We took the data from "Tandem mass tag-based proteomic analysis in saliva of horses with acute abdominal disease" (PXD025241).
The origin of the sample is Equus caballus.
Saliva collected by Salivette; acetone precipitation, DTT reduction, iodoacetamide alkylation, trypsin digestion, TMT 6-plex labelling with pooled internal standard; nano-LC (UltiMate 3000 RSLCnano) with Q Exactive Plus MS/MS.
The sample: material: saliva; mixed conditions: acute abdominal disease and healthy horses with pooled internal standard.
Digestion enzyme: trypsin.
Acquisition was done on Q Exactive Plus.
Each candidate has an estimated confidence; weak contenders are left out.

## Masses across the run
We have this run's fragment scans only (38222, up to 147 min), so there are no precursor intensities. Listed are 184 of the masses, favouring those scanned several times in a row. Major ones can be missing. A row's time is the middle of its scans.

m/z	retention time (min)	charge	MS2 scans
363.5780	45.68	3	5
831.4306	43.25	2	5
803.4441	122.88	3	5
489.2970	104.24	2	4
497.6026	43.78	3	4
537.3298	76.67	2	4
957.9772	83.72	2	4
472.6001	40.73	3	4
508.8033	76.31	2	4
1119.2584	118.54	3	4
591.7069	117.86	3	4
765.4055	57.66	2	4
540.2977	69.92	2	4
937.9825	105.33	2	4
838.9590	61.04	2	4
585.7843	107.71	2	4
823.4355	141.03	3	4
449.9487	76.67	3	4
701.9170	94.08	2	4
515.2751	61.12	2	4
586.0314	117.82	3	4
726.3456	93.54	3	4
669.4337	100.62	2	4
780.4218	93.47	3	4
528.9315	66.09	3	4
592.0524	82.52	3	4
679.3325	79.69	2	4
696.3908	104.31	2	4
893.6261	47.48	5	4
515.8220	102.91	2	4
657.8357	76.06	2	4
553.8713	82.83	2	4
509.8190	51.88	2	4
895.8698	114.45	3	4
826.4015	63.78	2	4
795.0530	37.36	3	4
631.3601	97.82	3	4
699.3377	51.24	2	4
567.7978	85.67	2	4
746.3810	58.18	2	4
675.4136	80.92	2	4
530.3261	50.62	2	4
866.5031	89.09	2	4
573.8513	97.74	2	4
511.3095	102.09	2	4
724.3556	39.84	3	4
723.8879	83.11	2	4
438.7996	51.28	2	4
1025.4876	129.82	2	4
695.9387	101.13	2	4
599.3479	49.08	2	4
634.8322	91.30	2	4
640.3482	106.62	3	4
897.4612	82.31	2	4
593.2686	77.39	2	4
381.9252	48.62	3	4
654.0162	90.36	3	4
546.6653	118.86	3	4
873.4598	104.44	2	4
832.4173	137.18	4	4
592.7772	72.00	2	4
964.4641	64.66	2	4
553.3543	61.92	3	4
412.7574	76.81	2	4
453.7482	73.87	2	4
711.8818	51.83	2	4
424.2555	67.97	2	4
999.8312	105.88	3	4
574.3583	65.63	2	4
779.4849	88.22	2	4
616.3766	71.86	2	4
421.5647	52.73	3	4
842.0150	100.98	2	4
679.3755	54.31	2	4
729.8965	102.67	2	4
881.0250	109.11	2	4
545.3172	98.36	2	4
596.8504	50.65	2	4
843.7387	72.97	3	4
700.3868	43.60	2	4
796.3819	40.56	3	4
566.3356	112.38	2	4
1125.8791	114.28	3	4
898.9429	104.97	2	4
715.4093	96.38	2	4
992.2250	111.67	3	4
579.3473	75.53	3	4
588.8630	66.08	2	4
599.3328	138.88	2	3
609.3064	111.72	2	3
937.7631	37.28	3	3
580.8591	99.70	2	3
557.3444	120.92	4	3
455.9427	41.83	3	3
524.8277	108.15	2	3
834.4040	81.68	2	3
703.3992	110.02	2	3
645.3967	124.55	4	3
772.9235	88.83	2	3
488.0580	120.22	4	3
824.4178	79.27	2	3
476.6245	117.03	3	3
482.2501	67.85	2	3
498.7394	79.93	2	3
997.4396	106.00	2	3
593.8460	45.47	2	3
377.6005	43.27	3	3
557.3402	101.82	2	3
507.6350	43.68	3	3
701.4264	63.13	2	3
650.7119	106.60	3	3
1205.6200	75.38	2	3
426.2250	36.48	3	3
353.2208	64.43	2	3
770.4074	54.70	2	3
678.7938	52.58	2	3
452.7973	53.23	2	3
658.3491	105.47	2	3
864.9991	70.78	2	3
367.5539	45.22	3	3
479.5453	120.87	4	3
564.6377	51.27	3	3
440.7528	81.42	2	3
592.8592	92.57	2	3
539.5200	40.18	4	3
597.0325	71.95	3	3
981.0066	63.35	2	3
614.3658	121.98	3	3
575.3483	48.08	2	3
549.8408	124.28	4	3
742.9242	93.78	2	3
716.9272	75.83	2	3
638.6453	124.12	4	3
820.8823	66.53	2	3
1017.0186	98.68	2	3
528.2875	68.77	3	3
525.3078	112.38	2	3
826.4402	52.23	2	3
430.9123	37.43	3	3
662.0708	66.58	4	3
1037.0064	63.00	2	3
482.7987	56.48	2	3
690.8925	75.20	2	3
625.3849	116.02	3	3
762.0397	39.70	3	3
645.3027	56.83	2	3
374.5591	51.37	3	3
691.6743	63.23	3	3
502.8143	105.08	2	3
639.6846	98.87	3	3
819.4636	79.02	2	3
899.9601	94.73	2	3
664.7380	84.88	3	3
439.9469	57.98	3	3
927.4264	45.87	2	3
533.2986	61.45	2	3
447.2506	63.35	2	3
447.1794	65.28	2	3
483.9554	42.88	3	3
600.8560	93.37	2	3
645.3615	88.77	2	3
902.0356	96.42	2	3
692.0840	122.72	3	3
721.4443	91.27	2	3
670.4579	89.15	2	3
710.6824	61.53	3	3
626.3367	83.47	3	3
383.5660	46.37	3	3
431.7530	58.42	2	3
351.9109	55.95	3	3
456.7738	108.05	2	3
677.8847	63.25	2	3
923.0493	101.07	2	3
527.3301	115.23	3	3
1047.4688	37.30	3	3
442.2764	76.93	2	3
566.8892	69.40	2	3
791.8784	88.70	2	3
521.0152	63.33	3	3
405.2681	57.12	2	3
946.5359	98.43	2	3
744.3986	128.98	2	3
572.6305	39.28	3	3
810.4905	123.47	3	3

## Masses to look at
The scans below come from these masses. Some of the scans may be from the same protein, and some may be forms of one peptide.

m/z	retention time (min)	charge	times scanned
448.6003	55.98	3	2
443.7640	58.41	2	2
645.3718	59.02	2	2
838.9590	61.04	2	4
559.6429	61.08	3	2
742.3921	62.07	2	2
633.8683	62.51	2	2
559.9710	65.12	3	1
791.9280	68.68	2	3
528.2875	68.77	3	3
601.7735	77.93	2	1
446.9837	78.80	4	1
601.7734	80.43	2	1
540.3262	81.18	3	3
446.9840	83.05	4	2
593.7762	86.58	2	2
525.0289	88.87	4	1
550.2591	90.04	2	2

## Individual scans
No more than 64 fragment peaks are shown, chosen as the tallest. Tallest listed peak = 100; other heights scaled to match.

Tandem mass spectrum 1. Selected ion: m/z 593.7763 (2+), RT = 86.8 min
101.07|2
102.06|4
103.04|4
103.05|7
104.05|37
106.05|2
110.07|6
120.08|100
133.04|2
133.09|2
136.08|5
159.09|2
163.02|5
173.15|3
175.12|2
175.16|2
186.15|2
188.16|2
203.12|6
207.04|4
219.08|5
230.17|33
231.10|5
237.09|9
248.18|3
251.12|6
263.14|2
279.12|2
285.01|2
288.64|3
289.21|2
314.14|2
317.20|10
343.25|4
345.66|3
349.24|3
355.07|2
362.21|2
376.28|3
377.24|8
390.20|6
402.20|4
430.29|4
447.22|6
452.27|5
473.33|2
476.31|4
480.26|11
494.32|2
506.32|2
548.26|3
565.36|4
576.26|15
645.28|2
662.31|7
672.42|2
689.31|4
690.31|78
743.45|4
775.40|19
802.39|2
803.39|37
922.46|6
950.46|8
Interpretation: [TMT6plex]-C[Carbamidomethyl]GENLFMS, 0.99
Protein: Cysteine-rich secretory protein 3 (CRISP3, O19010)
Interpreted peaks:
102.06 imm E
104.05 imm M
106.05 y1
120.08 imm F
133.04 imm C(cam)
219.08 y2-H2O
230.17 intact tag
237.09 y2
251.12 int(FM-CO)
279.12 int(FM)
362.21 a1
390.20 b1
447.22 b2
548.26 a3
576.26 b3
662.31 a4
690.31 b4
775.40 a5
803.39 b5
922.46 a6
950.46 b6

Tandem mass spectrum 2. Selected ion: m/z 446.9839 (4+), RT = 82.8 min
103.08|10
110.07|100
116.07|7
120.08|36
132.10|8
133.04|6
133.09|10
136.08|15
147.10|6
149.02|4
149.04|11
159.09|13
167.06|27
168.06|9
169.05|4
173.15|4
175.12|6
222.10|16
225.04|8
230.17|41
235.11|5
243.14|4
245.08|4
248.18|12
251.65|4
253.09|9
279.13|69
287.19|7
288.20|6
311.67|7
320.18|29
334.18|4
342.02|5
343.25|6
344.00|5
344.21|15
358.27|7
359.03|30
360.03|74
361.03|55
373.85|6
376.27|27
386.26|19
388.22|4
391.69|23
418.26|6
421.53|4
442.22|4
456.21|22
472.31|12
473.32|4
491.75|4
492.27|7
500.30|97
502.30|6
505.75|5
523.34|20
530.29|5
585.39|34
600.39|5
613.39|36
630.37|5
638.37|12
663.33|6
Interpretation: [TMT6plex]-NWHDEVHDFK[TMT6plex], 0.99
Protein: Cysteine-rich secretory protein 3 (CRISP3, O19010)
Interpreted peaks:
110.07 imm H
120.08 imm F
159.09 imm W
230.17 intact tag
334.18 b3^2+
344.21 b1
358.27 y1-H2O
376.27 y1
388.22 y4^2+
391.69 b4^2+
421.53 b8^3+
456.21 b5^2+
505.75 b6^2+
523.34 y2
530.29 b2
638.37 y3

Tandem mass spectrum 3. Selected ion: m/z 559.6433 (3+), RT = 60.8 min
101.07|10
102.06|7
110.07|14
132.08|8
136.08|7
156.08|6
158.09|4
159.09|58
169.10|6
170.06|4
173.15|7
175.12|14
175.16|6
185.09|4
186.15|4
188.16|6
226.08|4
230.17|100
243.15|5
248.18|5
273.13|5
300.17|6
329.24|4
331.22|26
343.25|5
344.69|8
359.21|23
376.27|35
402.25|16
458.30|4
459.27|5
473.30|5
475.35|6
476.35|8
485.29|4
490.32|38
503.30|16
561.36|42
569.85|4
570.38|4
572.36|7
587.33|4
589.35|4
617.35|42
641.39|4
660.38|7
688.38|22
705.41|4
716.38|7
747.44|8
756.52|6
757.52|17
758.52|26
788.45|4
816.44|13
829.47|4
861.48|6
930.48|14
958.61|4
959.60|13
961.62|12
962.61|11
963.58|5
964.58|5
Interpretation: [TMT6plex]-TATNAQNWANK[TMT6plex], 0.99
Protein: Cysteine-rich secretory protein 3 (CRISP3, O19010)
Interpreted peaks:
101.07 imm Q
159.09 imm W
230.17 intact tag
331.22 b1
376.27 y1
402.25 b2
473.30 y2-NH3
485.29 b3-H2O
490.32 y2
503.30 b3
561.36 y3
617.35 b4
688.38 b5
747.44 y4
788.45 a6
816.44 b6
861.48 y5
930.48 b7

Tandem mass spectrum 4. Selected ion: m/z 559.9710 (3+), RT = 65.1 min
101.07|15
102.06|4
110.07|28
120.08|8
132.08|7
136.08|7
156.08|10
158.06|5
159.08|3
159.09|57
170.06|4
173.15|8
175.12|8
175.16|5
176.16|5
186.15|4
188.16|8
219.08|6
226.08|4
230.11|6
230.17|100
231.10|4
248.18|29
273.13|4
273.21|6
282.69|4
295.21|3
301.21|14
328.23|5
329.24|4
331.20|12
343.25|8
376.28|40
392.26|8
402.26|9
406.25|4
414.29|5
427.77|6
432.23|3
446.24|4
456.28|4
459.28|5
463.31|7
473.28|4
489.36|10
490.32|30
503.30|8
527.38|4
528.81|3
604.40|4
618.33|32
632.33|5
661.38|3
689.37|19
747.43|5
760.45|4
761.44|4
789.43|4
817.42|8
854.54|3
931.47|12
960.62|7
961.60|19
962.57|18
Against scan 3, this peptide measures about 0.98 Da heavier. Shared peaks include scan 3's b2, b3, y1, y2 and y4. Moved by the same mass: that scan's b4 to 618.33, b5 to 689.37, b6 to 817.42, b7 to 931.47.
Interpretation: [TMT6plex]-TATN[Deamidated]AQNWANK[TMT6plex], 0.98
Protein: Cysteine-rich secretory protein 3 (CRISP3, O19010)
Interpreted peaks:
101.07 imm Q
159.09 imm W
230.17 intact tag
376.28 y1
402.26 b2
490.32 y2
503.30 b3
618.33 b4
689.37 b5
747.43 y4
789.43 a6
817.42 b6
931.47 b7

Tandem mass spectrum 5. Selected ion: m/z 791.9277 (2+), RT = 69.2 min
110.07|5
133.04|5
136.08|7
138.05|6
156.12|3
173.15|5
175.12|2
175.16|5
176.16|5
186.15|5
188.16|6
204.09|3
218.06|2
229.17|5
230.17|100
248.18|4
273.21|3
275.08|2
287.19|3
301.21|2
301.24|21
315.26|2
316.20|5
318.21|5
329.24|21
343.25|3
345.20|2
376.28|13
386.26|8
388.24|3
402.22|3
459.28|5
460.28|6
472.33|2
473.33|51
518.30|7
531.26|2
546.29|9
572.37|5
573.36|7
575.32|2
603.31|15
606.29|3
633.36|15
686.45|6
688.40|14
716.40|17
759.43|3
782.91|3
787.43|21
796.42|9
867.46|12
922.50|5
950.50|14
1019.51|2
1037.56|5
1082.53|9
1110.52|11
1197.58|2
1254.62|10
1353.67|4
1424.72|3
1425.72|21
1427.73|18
Interpretation: [TMT6plex]-VGC[Carbamidomethyl]GIAYC[Carbamidomethyl]PK[TMT6plex], 0.99
Protein: Cysteine-rich secretory protein 3 (CRISP3, O19010)
Interpreted peaks:
133.04 imm C(cam)
136.08 imm Y
218.06 int(GC[Carbamidomethyl])
230.17 intact tag
275.08 int(GC[Carbamidomethyl]G)
301.24 a1
329.24 b1
376.28 y1
386.26 b2
473.33 y2
518.30 a3
546.29 b3
575.32 a4
603.31 b4
633.36 y3
688.40 a5
716.40 b5
759.43 a6
782.91 precursor-H2O^2+
787.43 b6
796.42 y4
867.46 y5
922.50 a7
950.50 b7
1037.56 y7
1082.53 a8
1110.52 b8
1254.62 y9

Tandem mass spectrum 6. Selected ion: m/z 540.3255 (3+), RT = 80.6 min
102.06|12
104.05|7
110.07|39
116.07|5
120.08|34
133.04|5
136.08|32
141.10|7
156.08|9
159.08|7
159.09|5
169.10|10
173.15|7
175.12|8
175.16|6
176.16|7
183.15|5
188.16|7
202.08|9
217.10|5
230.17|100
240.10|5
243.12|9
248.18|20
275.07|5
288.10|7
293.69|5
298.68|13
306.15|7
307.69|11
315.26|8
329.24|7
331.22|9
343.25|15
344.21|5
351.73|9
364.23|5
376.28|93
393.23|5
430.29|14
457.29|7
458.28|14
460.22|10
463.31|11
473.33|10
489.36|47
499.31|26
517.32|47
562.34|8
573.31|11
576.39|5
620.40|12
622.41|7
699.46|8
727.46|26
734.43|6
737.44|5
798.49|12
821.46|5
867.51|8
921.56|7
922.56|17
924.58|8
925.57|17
Interpretation: [TMT6plex]-TVSPLASNMLK[TMT6plex], 0.99
Protein: Cysteine-rich secretory protein 3 (CRISP3, O19010)
Interpreted peaks:
104.05 imm M
230.17 intact tag
331.22 b1
376.28 y1
430.29 b2
489.36 y2
499.31 b3-H2O
517.32 b3
620.40 y3
699.46 a5
727.46 b5
798.49 b6
867.51 b7-H2O

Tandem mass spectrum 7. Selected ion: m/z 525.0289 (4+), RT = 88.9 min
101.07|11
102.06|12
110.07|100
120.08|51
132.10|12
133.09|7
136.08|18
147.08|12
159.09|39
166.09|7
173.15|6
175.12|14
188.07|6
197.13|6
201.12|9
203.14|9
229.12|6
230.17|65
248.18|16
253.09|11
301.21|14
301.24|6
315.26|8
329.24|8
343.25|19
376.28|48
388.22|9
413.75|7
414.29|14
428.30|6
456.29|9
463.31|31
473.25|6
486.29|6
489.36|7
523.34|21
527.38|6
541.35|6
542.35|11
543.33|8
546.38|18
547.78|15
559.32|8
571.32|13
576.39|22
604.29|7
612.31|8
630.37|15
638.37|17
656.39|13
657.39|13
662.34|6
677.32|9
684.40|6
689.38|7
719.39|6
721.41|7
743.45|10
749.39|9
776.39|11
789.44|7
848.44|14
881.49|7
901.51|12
Relative to scan 2, the neutral mass is about 312.18 Da heavier. The peaks in common include scan 2's y1, y2, y3 and y4^2+. Moved by the same mass, divided by the ion's charge: that scan's b1 to 656.39 (b4 here), b4^2+ to 547.78 (b7^2+ here), b5^2+ to 612.31 (b8^2+ here).
Interpretation: [TMT6plex]-AIQNWHDEVHDFK[TMT6plex], 0.99
Protein: Cysteine-rich secretory protein 3 (CRISP3, O19010)
Interpreted peaks:
101.07 imm Q
102.06 imm E
110.07 imm H
120.08 imm F
159.09 imm W
230.17 intact tag
301.21 b1
376.28 y1
388.22 y4^2+
414.29 b2
523.34 y2
542.35 b3
547.78 b7^2+
612.31 b8^2+
638.37 y3
656.39 b4

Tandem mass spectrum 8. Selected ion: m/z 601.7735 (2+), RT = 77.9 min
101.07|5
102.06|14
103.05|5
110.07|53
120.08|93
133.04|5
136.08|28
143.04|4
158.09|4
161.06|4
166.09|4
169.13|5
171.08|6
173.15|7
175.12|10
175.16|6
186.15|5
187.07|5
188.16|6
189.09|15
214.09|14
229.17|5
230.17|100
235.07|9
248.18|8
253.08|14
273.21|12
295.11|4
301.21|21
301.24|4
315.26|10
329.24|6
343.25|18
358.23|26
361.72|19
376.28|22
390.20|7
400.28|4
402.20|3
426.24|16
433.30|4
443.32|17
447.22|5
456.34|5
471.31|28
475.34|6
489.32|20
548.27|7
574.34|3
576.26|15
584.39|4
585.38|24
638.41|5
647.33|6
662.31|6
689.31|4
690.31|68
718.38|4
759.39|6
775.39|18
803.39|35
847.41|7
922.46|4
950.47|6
Against scan 1, this peptide measures about 15.99 Da heavier. Shared peaks include that scan's b1, b2, b3, b4, b5 and b6. Shifted by that mass: scan 1's y2 to 253.08.
Interpretation: [TMT6plex]-C[Carbamidomethyl]GENLFM[Oxidation]S, 0.99
Protein: Cysteine-rich secretory protein 3 (CRISP3, O19010)
Interpreted peaks:
102.06 imm E
120.08 imm F
133.04 imm C(cam)
189.09 y2-CH4SO
230.17 intact tag
235.07 y2-H2O
253.08 y2
390.20 b1
447.22 b2
548.27 a3
576.26 b3
662.31 a4
690.31 b4
775.39 a5
803.39 b5
922.46 a6
950.47 b6

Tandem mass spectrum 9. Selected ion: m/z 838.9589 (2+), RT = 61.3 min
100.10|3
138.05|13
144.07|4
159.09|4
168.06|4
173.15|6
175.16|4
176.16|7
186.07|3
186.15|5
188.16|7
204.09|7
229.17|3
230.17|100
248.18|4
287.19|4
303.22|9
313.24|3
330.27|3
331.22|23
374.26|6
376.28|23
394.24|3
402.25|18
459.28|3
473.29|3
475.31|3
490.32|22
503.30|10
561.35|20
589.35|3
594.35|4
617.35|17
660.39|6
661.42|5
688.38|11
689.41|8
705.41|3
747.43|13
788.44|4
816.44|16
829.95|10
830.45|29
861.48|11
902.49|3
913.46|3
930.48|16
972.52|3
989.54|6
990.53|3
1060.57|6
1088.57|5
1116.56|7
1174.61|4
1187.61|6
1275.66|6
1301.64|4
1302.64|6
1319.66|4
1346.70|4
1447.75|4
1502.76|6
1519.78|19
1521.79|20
The same neutral mass as scan 3, at another charge and at about the same time. Shared peaks include scan 3's b5, b6, b7, y1, y2, y3, y4 and y5.
Interpretation: [TMT6plex]-TATNAQNWANK[TMT6plex], 0.99
Protein: Cysteine-rich secretory protein 3 (CRISP3, O19010)
Interpreted peaks:
159.09 imm W
230.17 intact tag
303.22 a1
331.22 b1
374.26 a2
376.28 y1
402.25 b2
473.29 y2-NH3
475.31 a3
490.32 y2
503.30 b3
561.35 y3
589.35 a4
617.35 b4
660.39 a5
688.38 b5
747.43 y4
816.44 b6
829.95 precursor-H2O^2+
830.45 precursor-NH3^2+
861.48 y5
902.49 a7
913.46 b7-NH3
930.48 b7
972.52 y6-NH3
989.54 y6
1060.57 y7
1088.57 a8
1116.56 b8
1174.61 y8
1187.61 b9
1275.66 y9
1301.64 b10
1346.70 y10

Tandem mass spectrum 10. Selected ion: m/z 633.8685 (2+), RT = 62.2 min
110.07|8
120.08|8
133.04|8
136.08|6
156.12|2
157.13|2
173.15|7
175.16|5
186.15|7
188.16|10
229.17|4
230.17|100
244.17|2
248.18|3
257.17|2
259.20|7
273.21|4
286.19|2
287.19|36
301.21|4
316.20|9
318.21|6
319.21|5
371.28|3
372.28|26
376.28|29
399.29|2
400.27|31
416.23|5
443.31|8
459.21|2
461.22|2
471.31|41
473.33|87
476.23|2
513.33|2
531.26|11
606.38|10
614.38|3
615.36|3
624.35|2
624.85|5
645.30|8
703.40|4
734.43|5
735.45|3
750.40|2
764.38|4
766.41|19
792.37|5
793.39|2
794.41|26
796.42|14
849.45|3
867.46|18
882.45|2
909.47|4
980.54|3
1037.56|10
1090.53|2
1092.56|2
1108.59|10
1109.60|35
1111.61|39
Relative to scan 5, the neutral mass is about 316.12 Da lighter. Recurring here: scan 5's y1, y2, y4 and y5. Moved by the same mass: that scan's b4 to 287.19 (b1 here), b5 to 400.27 (b2 here), b6 to 471.31 (b3 here), b8 to 794.41 (b5 here).
Interpretation: [TMT6plex]-GIAYC[Carbamidomethyl]PK[TMT6plex], 0.95
Protein: Cysteine-rich secretory protein 3 (CRISP3, O19010)
Interpreted peaks:
133.04 imm C(cam)
136.08 imm Y
230.17 intact tag
259.20 a1
287.19 b1
372.28 a2
376.28 y1
400.27 b2
443.31 a3
471.31 b3
473.33 y2
766.41 a5
794.41 b5
796.42 y4
867.46 y5
980.54 y6

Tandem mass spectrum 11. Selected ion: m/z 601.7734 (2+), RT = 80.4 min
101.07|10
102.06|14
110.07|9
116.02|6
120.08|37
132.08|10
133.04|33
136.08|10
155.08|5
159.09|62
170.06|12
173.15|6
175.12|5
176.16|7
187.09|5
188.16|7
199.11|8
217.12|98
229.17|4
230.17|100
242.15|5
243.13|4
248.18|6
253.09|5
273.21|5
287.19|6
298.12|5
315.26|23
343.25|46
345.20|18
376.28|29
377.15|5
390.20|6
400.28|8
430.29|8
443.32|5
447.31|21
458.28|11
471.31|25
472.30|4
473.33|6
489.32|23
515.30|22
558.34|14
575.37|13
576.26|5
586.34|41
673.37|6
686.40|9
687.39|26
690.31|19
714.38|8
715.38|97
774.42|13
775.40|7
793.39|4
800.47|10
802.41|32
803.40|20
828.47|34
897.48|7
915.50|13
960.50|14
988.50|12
The same precursor as scan 8, but 2 min later. Shared peaks include scan 8's b1, b3, b4 and y2.
Interpretation: [TMT6plex]-C[Carbamidomethyl]GENLFM[Oxidation]S, 0.70 / other, 0.30
Protein: Cysteine-rich secretory protein 3 (CRISP3, O19010), if the peptide is right
Interpreted peaks:
102.06 imm E
120.08 imm F
133.04 imm C(cam)
230.17 intact tag
253.09 y2
390.20 b1
576.26 b3
690.31 b4

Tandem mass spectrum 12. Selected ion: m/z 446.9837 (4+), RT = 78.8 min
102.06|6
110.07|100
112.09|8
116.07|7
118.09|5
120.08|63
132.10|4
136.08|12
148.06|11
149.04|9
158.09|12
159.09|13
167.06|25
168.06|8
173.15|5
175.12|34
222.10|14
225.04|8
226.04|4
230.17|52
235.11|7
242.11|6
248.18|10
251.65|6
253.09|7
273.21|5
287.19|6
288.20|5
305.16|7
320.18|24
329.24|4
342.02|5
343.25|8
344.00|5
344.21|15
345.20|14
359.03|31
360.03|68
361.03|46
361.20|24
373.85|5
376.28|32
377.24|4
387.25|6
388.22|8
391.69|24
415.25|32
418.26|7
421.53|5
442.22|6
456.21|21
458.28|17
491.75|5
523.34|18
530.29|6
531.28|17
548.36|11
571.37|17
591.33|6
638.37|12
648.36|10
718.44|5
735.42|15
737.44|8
The same precursor as scan 2, but 4 min earlier. The peaks in common include scan 2's b2, b4^2+, b5^2+, b8^3+, y1, y2, y3 and y4^2+.
Interpretation: [TMT6plex]-NWHDEVHDFK[TMT6plex], 0.99
Protein: Cysteine-rich secretory protein 3 (CRISP3, O19010)
Interpreted peaks:
102.06 imm E
110.07 imm H
120.08 imm F
159.09 imm W
230.17 intact tag
344.21 b1
376.28 y1
388.22 y4^2+
391.69 b4^2+
421.53 b8^3+
456.21 b5^2+
523.34 y2
530.29 b2
638.37 y3

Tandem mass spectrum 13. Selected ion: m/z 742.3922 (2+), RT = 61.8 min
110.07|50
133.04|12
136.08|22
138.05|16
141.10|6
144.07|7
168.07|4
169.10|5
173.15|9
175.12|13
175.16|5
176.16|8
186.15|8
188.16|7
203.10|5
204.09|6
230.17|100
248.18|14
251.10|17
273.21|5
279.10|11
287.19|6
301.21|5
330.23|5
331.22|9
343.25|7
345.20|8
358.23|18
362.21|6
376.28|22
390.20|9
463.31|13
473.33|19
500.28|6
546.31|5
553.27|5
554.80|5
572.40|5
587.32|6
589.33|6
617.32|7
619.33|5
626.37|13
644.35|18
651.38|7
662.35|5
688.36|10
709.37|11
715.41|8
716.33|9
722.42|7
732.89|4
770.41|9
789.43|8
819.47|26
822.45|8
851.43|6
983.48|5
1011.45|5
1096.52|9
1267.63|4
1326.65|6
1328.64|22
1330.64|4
Relative to scan 5, this peptide measures about 99.07 Da lighter. Shared peaks include that scan's y1 and y2. Shifted by that mass: scan 5's b2 to 287.19 (b1 here), b5 to 617.32 (b4 here), b6 to 688.36 (b5 here), b7 to 851.43 (b6 here), b8 to 1011.45 (b7 here).
Interpretation: [TMT6plex]-GC[Carbamidomethyl]GIAYC[Carbamidomethyl]PK[TMT6plex], 0.80 / other, 0.20
Protein: Cysteine-rich secretory protein 3 (CRISP3, O19010), if the peptide is right
Interpreted peaks:
133.04 imm C(cam)
136.08 imm Y
230.17 intact tag
287.19 b1
376.28 y1
390.20 y4-NH3^2+
473.33 y2
589.33 a4
617.32 b4
688.36 b5
851.43 b6
1011.45 b7

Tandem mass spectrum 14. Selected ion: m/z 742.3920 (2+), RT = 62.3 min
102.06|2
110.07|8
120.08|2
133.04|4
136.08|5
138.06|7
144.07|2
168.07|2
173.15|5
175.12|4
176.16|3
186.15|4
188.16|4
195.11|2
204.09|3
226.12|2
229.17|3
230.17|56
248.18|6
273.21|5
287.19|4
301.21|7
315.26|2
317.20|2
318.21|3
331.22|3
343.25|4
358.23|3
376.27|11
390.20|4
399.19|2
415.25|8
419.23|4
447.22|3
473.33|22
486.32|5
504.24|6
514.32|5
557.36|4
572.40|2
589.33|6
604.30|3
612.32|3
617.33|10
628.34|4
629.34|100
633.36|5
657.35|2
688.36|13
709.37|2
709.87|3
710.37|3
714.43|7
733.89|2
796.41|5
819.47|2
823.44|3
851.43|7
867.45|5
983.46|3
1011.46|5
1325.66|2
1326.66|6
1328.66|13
Compared with scan 5, the neutral mass is about 99.07 Da lighter. Recurring here: scan 5's y1, y2, y3, y4 and y5. Moved by the same mass: scan 5's b2 to 287.19 (b1 here), b3 to 447.22 (b2 here), b4 to 504.24 (b3 here), b5 to 617.33 (b4 here), b6 to 688.36 (b5 here).
Interpretation: [TMT6plex]-GC[Carbamidomethyl]GIAYC[Carbamidomethyl]PK[TMT6plex], 0.99
Protein: Cysteine-rich secretory protein 3 (CRISP3, O19010)
Interpreted peaks:
133.04 imm C(cam)
136.08 imm Y
230.17 intact tag
287.19 b1
376.27 y1
390.20 y4-NH3^2+
419.23 a2
447.22 b2
473.33 y2
504.24 b3
589.33 a4
617.33 b4
633.36 y3
688.36 b5
796.41 y4
823.44 a6
851.43 b6
867.45 y5
983.46 a7
1011.46 b7

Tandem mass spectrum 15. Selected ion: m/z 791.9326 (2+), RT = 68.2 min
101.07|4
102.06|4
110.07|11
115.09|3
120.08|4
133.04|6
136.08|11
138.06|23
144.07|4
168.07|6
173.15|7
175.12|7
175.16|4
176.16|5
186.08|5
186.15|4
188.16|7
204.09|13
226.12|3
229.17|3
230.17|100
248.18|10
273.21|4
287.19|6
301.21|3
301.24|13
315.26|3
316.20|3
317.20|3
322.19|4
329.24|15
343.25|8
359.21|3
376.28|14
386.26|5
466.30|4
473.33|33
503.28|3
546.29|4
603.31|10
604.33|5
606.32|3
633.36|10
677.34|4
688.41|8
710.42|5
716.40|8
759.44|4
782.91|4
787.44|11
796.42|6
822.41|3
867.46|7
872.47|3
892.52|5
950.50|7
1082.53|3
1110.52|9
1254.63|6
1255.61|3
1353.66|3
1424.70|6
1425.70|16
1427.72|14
Same precursor as scan 5. Recurring here: that scan's b7, b8, y1, y2, y3, y4, y5 and y9.
Interpretation: [TMT6plex]-VGC[Carbamidomethyl]GIAYC[Carbamidomethyl]PK[TMT6plex], 0.90
Protein: Cysteine-rich secretory protein 3 (CRISP3, O19010)
Interpreted peaks:
133.04 imm C(cam)
136.08 imm Y
230.17 intact tag
301.24 a1
329.24 b1
376.28 y1
386.26 b2
473.33 y2
546.29 b3
603.31 b4
633.36 y3
716.40 b5
759.44 a6
782.91 precursor-H2O^2+
787.44 b6
796.42 y4
867.46 y5
950.50 b7
1082.53 a8
1110.52 b8
1254.63 y9

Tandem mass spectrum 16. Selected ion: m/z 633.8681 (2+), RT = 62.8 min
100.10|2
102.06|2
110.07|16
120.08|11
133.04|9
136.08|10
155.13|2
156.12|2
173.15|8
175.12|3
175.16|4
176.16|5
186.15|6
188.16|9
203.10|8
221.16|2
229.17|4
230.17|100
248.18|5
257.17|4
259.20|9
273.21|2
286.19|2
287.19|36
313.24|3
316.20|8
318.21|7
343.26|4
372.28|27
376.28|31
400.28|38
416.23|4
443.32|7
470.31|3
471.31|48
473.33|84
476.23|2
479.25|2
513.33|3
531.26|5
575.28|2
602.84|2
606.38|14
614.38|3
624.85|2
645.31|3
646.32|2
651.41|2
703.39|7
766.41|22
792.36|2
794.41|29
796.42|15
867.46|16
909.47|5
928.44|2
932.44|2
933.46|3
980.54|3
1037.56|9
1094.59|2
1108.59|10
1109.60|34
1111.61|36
The same precursor as scan 10. The peaks in common include scan 10's b2, b3, b5, y1, y2, y4, y5 and y6.
Interpretation: [TMT6plex]-GIAYC[Carbamidomethyl]PK[TMT6plex], 0.90
Protein: Cysteine-rich secretory protein 3 (CRISP3, O19010)
Interpreted peaks:
133.04 imm C(cam)
136.08 imm Y
230.17 intact tag
259.20 a1
287.19 b1
372.28 a2
376.28 y1
400.28 b2
443.32 a3
471.31 b3
473.33 y2
766.41 a5
794.41 b5
796.42 y4
867.46 y5
980.54 y6

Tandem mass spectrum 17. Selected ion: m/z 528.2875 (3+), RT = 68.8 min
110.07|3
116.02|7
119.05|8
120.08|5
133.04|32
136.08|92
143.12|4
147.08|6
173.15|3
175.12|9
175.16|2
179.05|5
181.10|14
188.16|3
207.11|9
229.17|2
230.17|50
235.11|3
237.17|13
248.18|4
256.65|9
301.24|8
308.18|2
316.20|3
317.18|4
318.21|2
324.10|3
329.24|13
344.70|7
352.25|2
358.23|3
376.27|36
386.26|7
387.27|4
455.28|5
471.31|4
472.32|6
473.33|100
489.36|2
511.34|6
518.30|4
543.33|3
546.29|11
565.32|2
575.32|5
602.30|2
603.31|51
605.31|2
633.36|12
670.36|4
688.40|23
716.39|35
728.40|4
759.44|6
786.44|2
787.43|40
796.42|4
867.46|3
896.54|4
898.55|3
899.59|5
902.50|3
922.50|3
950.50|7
Same neutral mass as scan 5, in a different charge state and at about the same time. The peaks in common include that scan's b5, b6, b7, y1, y2, y3, y4 and y5.
Interpretation: [TMT6plex]-VGC[Carbamidomethyl]GIAYC[Carbamidomethyl]PK[TMT6plex], 0.99
Protein: Cysteine-rich secretory protein 3 (CRISP3, O19010)
Interpreted peaks:
133.04 imm C(cam)
136.08 imm Y
207.11 int(AY-CO)
230.17 intact tag
235.11 int(AY)
237.17 y2^2+
301.24 a1
317.18 y3^2+
324.10 int(YC[Carbamidomethyl])
329.24 b1
376.27 y1
386.26 b2
473.33 y2
518.30 a3
546.29 b3
575.32 a4
603.31 b4
633.36 y3
688.40 a5
716.39 b5
759.44 a6
787.43 b6
796.42 y4
867.46 y5
922.50 a7
950.50 b7

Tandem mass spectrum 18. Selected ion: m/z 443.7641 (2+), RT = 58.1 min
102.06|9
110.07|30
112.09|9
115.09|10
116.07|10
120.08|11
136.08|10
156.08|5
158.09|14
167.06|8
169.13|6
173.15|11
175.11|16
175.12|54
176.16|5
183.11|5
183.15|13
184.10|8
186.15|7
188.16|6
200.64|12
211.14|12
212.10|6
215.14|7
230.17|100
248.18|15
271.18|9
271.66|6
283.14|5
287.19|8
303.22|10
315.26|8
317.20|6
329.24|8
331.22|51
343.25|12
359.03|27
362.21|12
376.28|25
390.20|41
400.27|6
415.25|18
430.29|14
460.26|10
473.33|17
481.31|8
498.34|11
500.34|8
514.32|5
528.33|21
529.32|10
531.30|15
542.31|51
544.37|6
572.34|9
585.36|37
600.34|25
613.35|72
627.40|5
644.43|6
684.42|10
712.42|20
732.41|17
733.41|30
Interpretation: [TMT6plex]-TPNAVVG, 0.85 / other, 0.15
Protein: Cysteine-rich secretory protein 3 (CRISP3, O19010)
Interpreted peaks:
175.11 y2
230.17 intact tag
283.14 int(PNA)
303.22 a1
331.22 b1
400.27 a2
514.32 a3
542.31 b3
585.36 a4
613.35 b4
684.42 a5
712.42 b5

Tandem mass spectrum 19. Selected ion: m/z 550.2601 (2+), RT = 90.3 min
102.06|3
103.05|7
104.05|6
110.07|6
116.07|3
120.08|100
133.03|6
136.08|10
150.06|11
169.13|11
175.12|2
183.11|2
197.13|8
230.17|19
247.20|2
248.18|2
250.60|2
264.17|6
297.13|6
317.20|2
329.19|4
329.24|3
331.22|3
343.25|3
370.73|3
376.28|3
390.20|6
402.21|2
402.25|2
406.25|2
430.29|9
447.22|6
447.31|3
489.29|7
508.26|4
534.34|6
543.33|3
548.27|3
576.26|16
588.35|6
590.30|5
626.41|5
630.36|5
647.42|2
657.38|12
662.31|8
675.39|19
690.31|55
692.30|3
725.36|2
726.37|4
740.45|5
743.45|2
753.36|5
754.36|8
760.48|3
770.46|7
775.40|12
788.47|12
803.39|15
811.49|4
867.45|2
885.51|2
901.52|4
Compared with scan 1, the neutral mass is about 87.03 Da lighter. Shared peaks include that scan's b1, b2, b3, b4 and b5. Shifted by that mass: that scan's y2 to 150.06 (y1 here).
Interpretation: [TMT6plex]-C[Carbamidomethyl]GENLFM, 0.98
Protein: Cysteine-rich secretory protein 3 (CRISP3, O19010)
Interpreted peaks:
102.06 imm E
104.05 imm M
120.08 imm F
150.06 y1
230.17 intact tag
297.13 y2
390.20 b1
447.22 b2
548.27 a3
576.26 b3
662.31 a4
690.31 b4
692.30 y6-H2O
775.40 a5
803.39 b5

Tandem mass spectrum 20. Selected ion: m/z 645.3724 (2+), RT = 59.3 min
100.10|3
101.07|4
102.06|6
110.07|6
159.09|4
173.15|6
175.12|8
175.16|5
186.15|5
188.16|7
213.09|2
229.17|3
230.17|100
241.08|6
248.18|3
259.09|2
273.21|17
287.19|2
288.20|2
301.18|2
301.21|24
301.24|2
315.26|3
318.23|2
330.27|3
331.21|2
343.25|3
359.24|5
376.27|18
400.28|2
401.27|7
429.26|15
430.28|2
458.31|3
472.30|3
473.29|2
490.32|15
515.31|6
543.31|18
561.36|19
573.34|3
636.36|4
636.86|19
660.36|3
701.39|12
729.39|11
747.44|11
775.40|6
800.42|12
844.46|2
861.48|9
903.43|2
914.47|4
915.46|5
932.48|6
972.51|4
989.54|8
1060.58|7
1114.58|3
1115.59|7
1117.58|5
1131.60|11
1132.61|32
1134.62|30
Relative to scan 9, the neutral mass is about 387.17 Da lighter. Recurring here: that scan's y1, y2, y3, y4, y5 and y6. Moved by the same mass: that scan's b5 to 301.21 (b1 here), b6 to 429.26 (b2 here), b7 to 543.31 (b3 here), b8 to 729.39 (b4 here), b9 to 800.42 (b5 here).
Interpretation: [TMT6plex]-AQNWANK[TMT6plex], 0.99
Protein: Cysteine-rich secretory protein 3 (CRISP3, O19010)
Interpreted peaks:
101.07 imm Q
159.09 imm W
230.17 intact tag
273.21 a1
301.21 b1
376.27 y1
401.27 a2
429.26 b2
473.29 y2-NH3
490.32 y2
515.31 a3
543.31 b3
561.36 y3
636.36 precursor-H2O^2+
636.86 precursor-NH3^2+
701.39 a4
729.39 b4
747.44 y4
800.42 b5
844.46 y5-NH3
861.48 y5
914.47 b6
972.51 y6-NH3
989.54 y6

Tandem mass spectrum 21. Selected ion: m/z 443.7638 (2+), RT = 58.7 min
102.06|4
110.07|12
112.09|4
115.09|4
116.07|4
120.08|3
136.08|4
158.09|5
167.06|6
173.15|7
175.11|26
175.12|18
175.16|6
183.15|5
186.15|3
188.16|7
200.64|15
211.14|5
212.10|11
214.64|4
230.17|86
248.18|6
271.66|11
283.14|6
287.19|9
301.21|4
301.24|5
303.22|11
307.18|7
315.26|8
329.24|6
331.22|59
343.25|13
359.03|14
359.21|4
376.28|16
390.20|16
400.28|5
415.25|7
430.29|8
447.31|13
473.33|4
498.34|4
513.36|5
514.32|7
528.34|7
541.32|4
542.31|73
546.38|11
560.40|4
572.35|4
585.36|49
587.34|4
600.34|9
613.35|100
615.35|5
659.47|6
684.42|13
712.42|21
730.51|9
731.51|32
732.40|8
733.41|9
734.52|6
The same precursor as scan 18. Recurring here: scan 18's b1, b3, b4, b5 and y2.
Interpretation: [TMT6plex]-TPNAVVG, 0.75 / other, 0.25
Protein: Cysteine-rich secretory protein 3 (CRISP3, O19010), if the peptide is right
Interpreted peaks:
175.11 y2
230.17 intact tag
283.14 int(PNA)
303.22 a1
331.22 b1
400.28 a2
514.32 a3
542.31 b3
585.36 a4
613.35 b4
684.42 a5
712.42 b5

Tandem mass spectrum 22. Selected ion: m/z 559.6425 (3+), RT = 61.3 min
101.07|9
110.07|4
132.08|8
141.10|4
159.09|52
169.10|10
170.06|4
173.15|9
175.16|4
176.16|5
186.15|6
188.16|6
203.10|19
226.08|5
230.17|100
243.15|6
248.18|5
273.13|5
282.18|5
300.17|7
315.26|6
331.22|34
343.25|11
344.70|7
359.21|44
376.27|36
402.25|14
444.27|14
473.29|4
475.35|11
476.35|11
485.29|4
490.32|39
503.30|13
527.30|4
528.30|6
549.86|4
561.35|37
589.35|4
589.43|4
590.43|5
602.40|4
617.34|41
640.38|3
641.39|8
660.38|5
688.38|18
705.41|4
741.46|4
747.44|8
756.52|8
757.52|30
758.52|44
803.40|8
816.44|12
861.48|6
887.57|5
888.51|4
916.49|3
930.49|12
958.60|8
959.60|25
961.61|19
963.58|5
The same precursor as scan 3. Recurring here: that scan's b5, b6, b7, y1, y2, y3, y4 and y5.
Interpretation: [TMT6plex]-TATNAQNWANK[TMT6plex], 0.99
Protein: Cysteine-rich secretory protein 3 (CRISP3, O19010)
Interpreted peaks:
101.07 imm Q
159.09 imm W
230.17 intact tag
331.22 b1
376.27 y1
402.25 b2
473.29 y2-NH3
485.29 b3-H2O
490.32 y2
503.30 b3
561.35 y3
589.35 a4
617.34 b4
688.38 b5
747.44 y4
816.44 b6
861.48 y5
930.49 b7

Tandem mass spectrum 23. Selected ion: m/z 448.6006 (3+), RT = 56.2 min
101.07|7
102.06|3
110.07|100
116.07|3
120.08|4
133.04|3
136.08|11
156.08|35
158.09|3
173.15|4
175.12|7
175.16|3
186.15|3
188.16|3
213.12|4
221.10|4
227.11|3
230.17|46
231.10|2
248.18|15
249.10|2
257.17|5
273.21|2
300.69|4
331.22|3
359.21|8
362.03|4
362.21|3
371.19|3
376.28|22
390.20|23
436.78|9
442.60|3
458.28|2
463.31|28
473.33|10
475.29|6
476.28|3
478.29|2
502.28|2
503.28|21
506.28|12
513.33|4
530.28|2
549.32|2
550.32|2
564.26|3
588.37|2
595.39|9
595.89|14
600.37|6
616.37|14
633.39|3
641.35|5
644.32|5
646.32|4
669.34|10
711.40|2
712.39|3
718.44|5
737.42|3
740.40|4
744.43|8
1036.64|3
Interpretation: [TMT6plex]-C[Carbamidomethyl]LLQHSK[TMT6plex], 0.99
Protein: Cysteine-rich secretory protein 3 (CRISP3, O19010)
Interpreted peaks:
101.07 imm Q
110.07 imm H
133.04 imm C(cam)
230.17 intact tag
300.69 y3^2+
362.21 a1
376.28 y1
390.20 b1
442.60 precursor-H2O^3+
463.31 y2
475.29 a2
503.28 b2
588.37 a3
600.37 y3
616.37 b3
711.40 y4-NH3
744.43 b4

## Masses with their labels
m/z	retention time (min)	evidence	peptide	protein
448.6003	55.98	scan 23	[TMT6plex]-C[Carbamidomethyl]LLQHSK[TMT6plex]	CRISP3
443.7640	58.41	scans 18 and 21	[TMT6plex]-TPNAVVG	CRISP3
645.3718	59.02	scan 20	[TMT6plex]-AQNWANK[TMT6plex]	CRISP3
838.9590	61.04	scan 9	[TMT6plex]-TATNAQNWANK[TMT6plex]	CRISP3
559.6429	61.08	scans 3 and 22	[TMT6plex]-TATNAQNWANK[TMT6plex]	CRISP3
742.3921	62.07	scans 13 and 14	[TMT6plex]-GC[Carbamidomethyl]GIAYC[Carbamidomethyl]PK[TMT6plex]	CRISP3
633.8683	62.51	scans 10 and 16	[TMT6plex]-GIAYC[Carbamidomethyl]PK[TMT6plex]	CRISP3
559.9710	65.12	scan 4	[TMT6plex]-TATN[Deamidated]AQNWANK[TMT6plex]	CRISP3
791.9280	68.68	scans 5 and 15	[TMT6plex]-VGC[Carbamidomethyl]GIAYC[Carbamidomethyl]PK[TMT6plex]	CRISP3
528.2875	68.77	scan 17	[TMT6plex]-VGC[Carbamidomethyl]GIAYC[Carbamidomethyl]PK[TMT6plex]	CRISP3
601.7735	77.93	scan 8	[TMT6plex]-C[Carbamidomethyl]GENLFM[Oxidation]S	CRISP3
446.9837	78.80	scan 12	[TMT6plex]-NWHDEVHDFK[TMT6plex]	CRISP3
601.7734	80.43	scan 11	[TMT6plex]-C[Carbamidomethyl]GENLFM[Oxidation]S (uncertain)	CRISP3, if the peptide is right
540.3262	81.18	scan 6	[TMT6plex]-TVSPLASNMLK[TMT6plex]	CRISP3
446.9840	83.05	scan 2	[TMT6plex]-NWHDEVHDFK[TMT6plex]	CRISP3
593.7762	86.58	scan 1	[TMT6plex]-C[Carbamidomethyl]GENLFMS	CRISP3
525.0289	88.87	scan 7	[TMT6plex]-AIQNWHDEVHDFK[TMT6plex]	CRISP3
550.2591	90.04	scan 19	[TMT6plex]-C[Carbamidomethyl]GENLFM	CRISP3

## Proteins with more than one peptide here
- Scans 1, 2, 3, 4, 5, 6, 7, 8, 9, 10, 12, 14, 15, 16, 17, 18, 19, 20, 22 and 23: 12 peptides of Cysteine-rich secretory protein 3 (CRISP3, O19010). These scans cover residues 51-61, 68-85, 96-103, 112-124, 131-137 and 150-159 of its 245 residues. Scans 11, 13 and 21 may belong here too.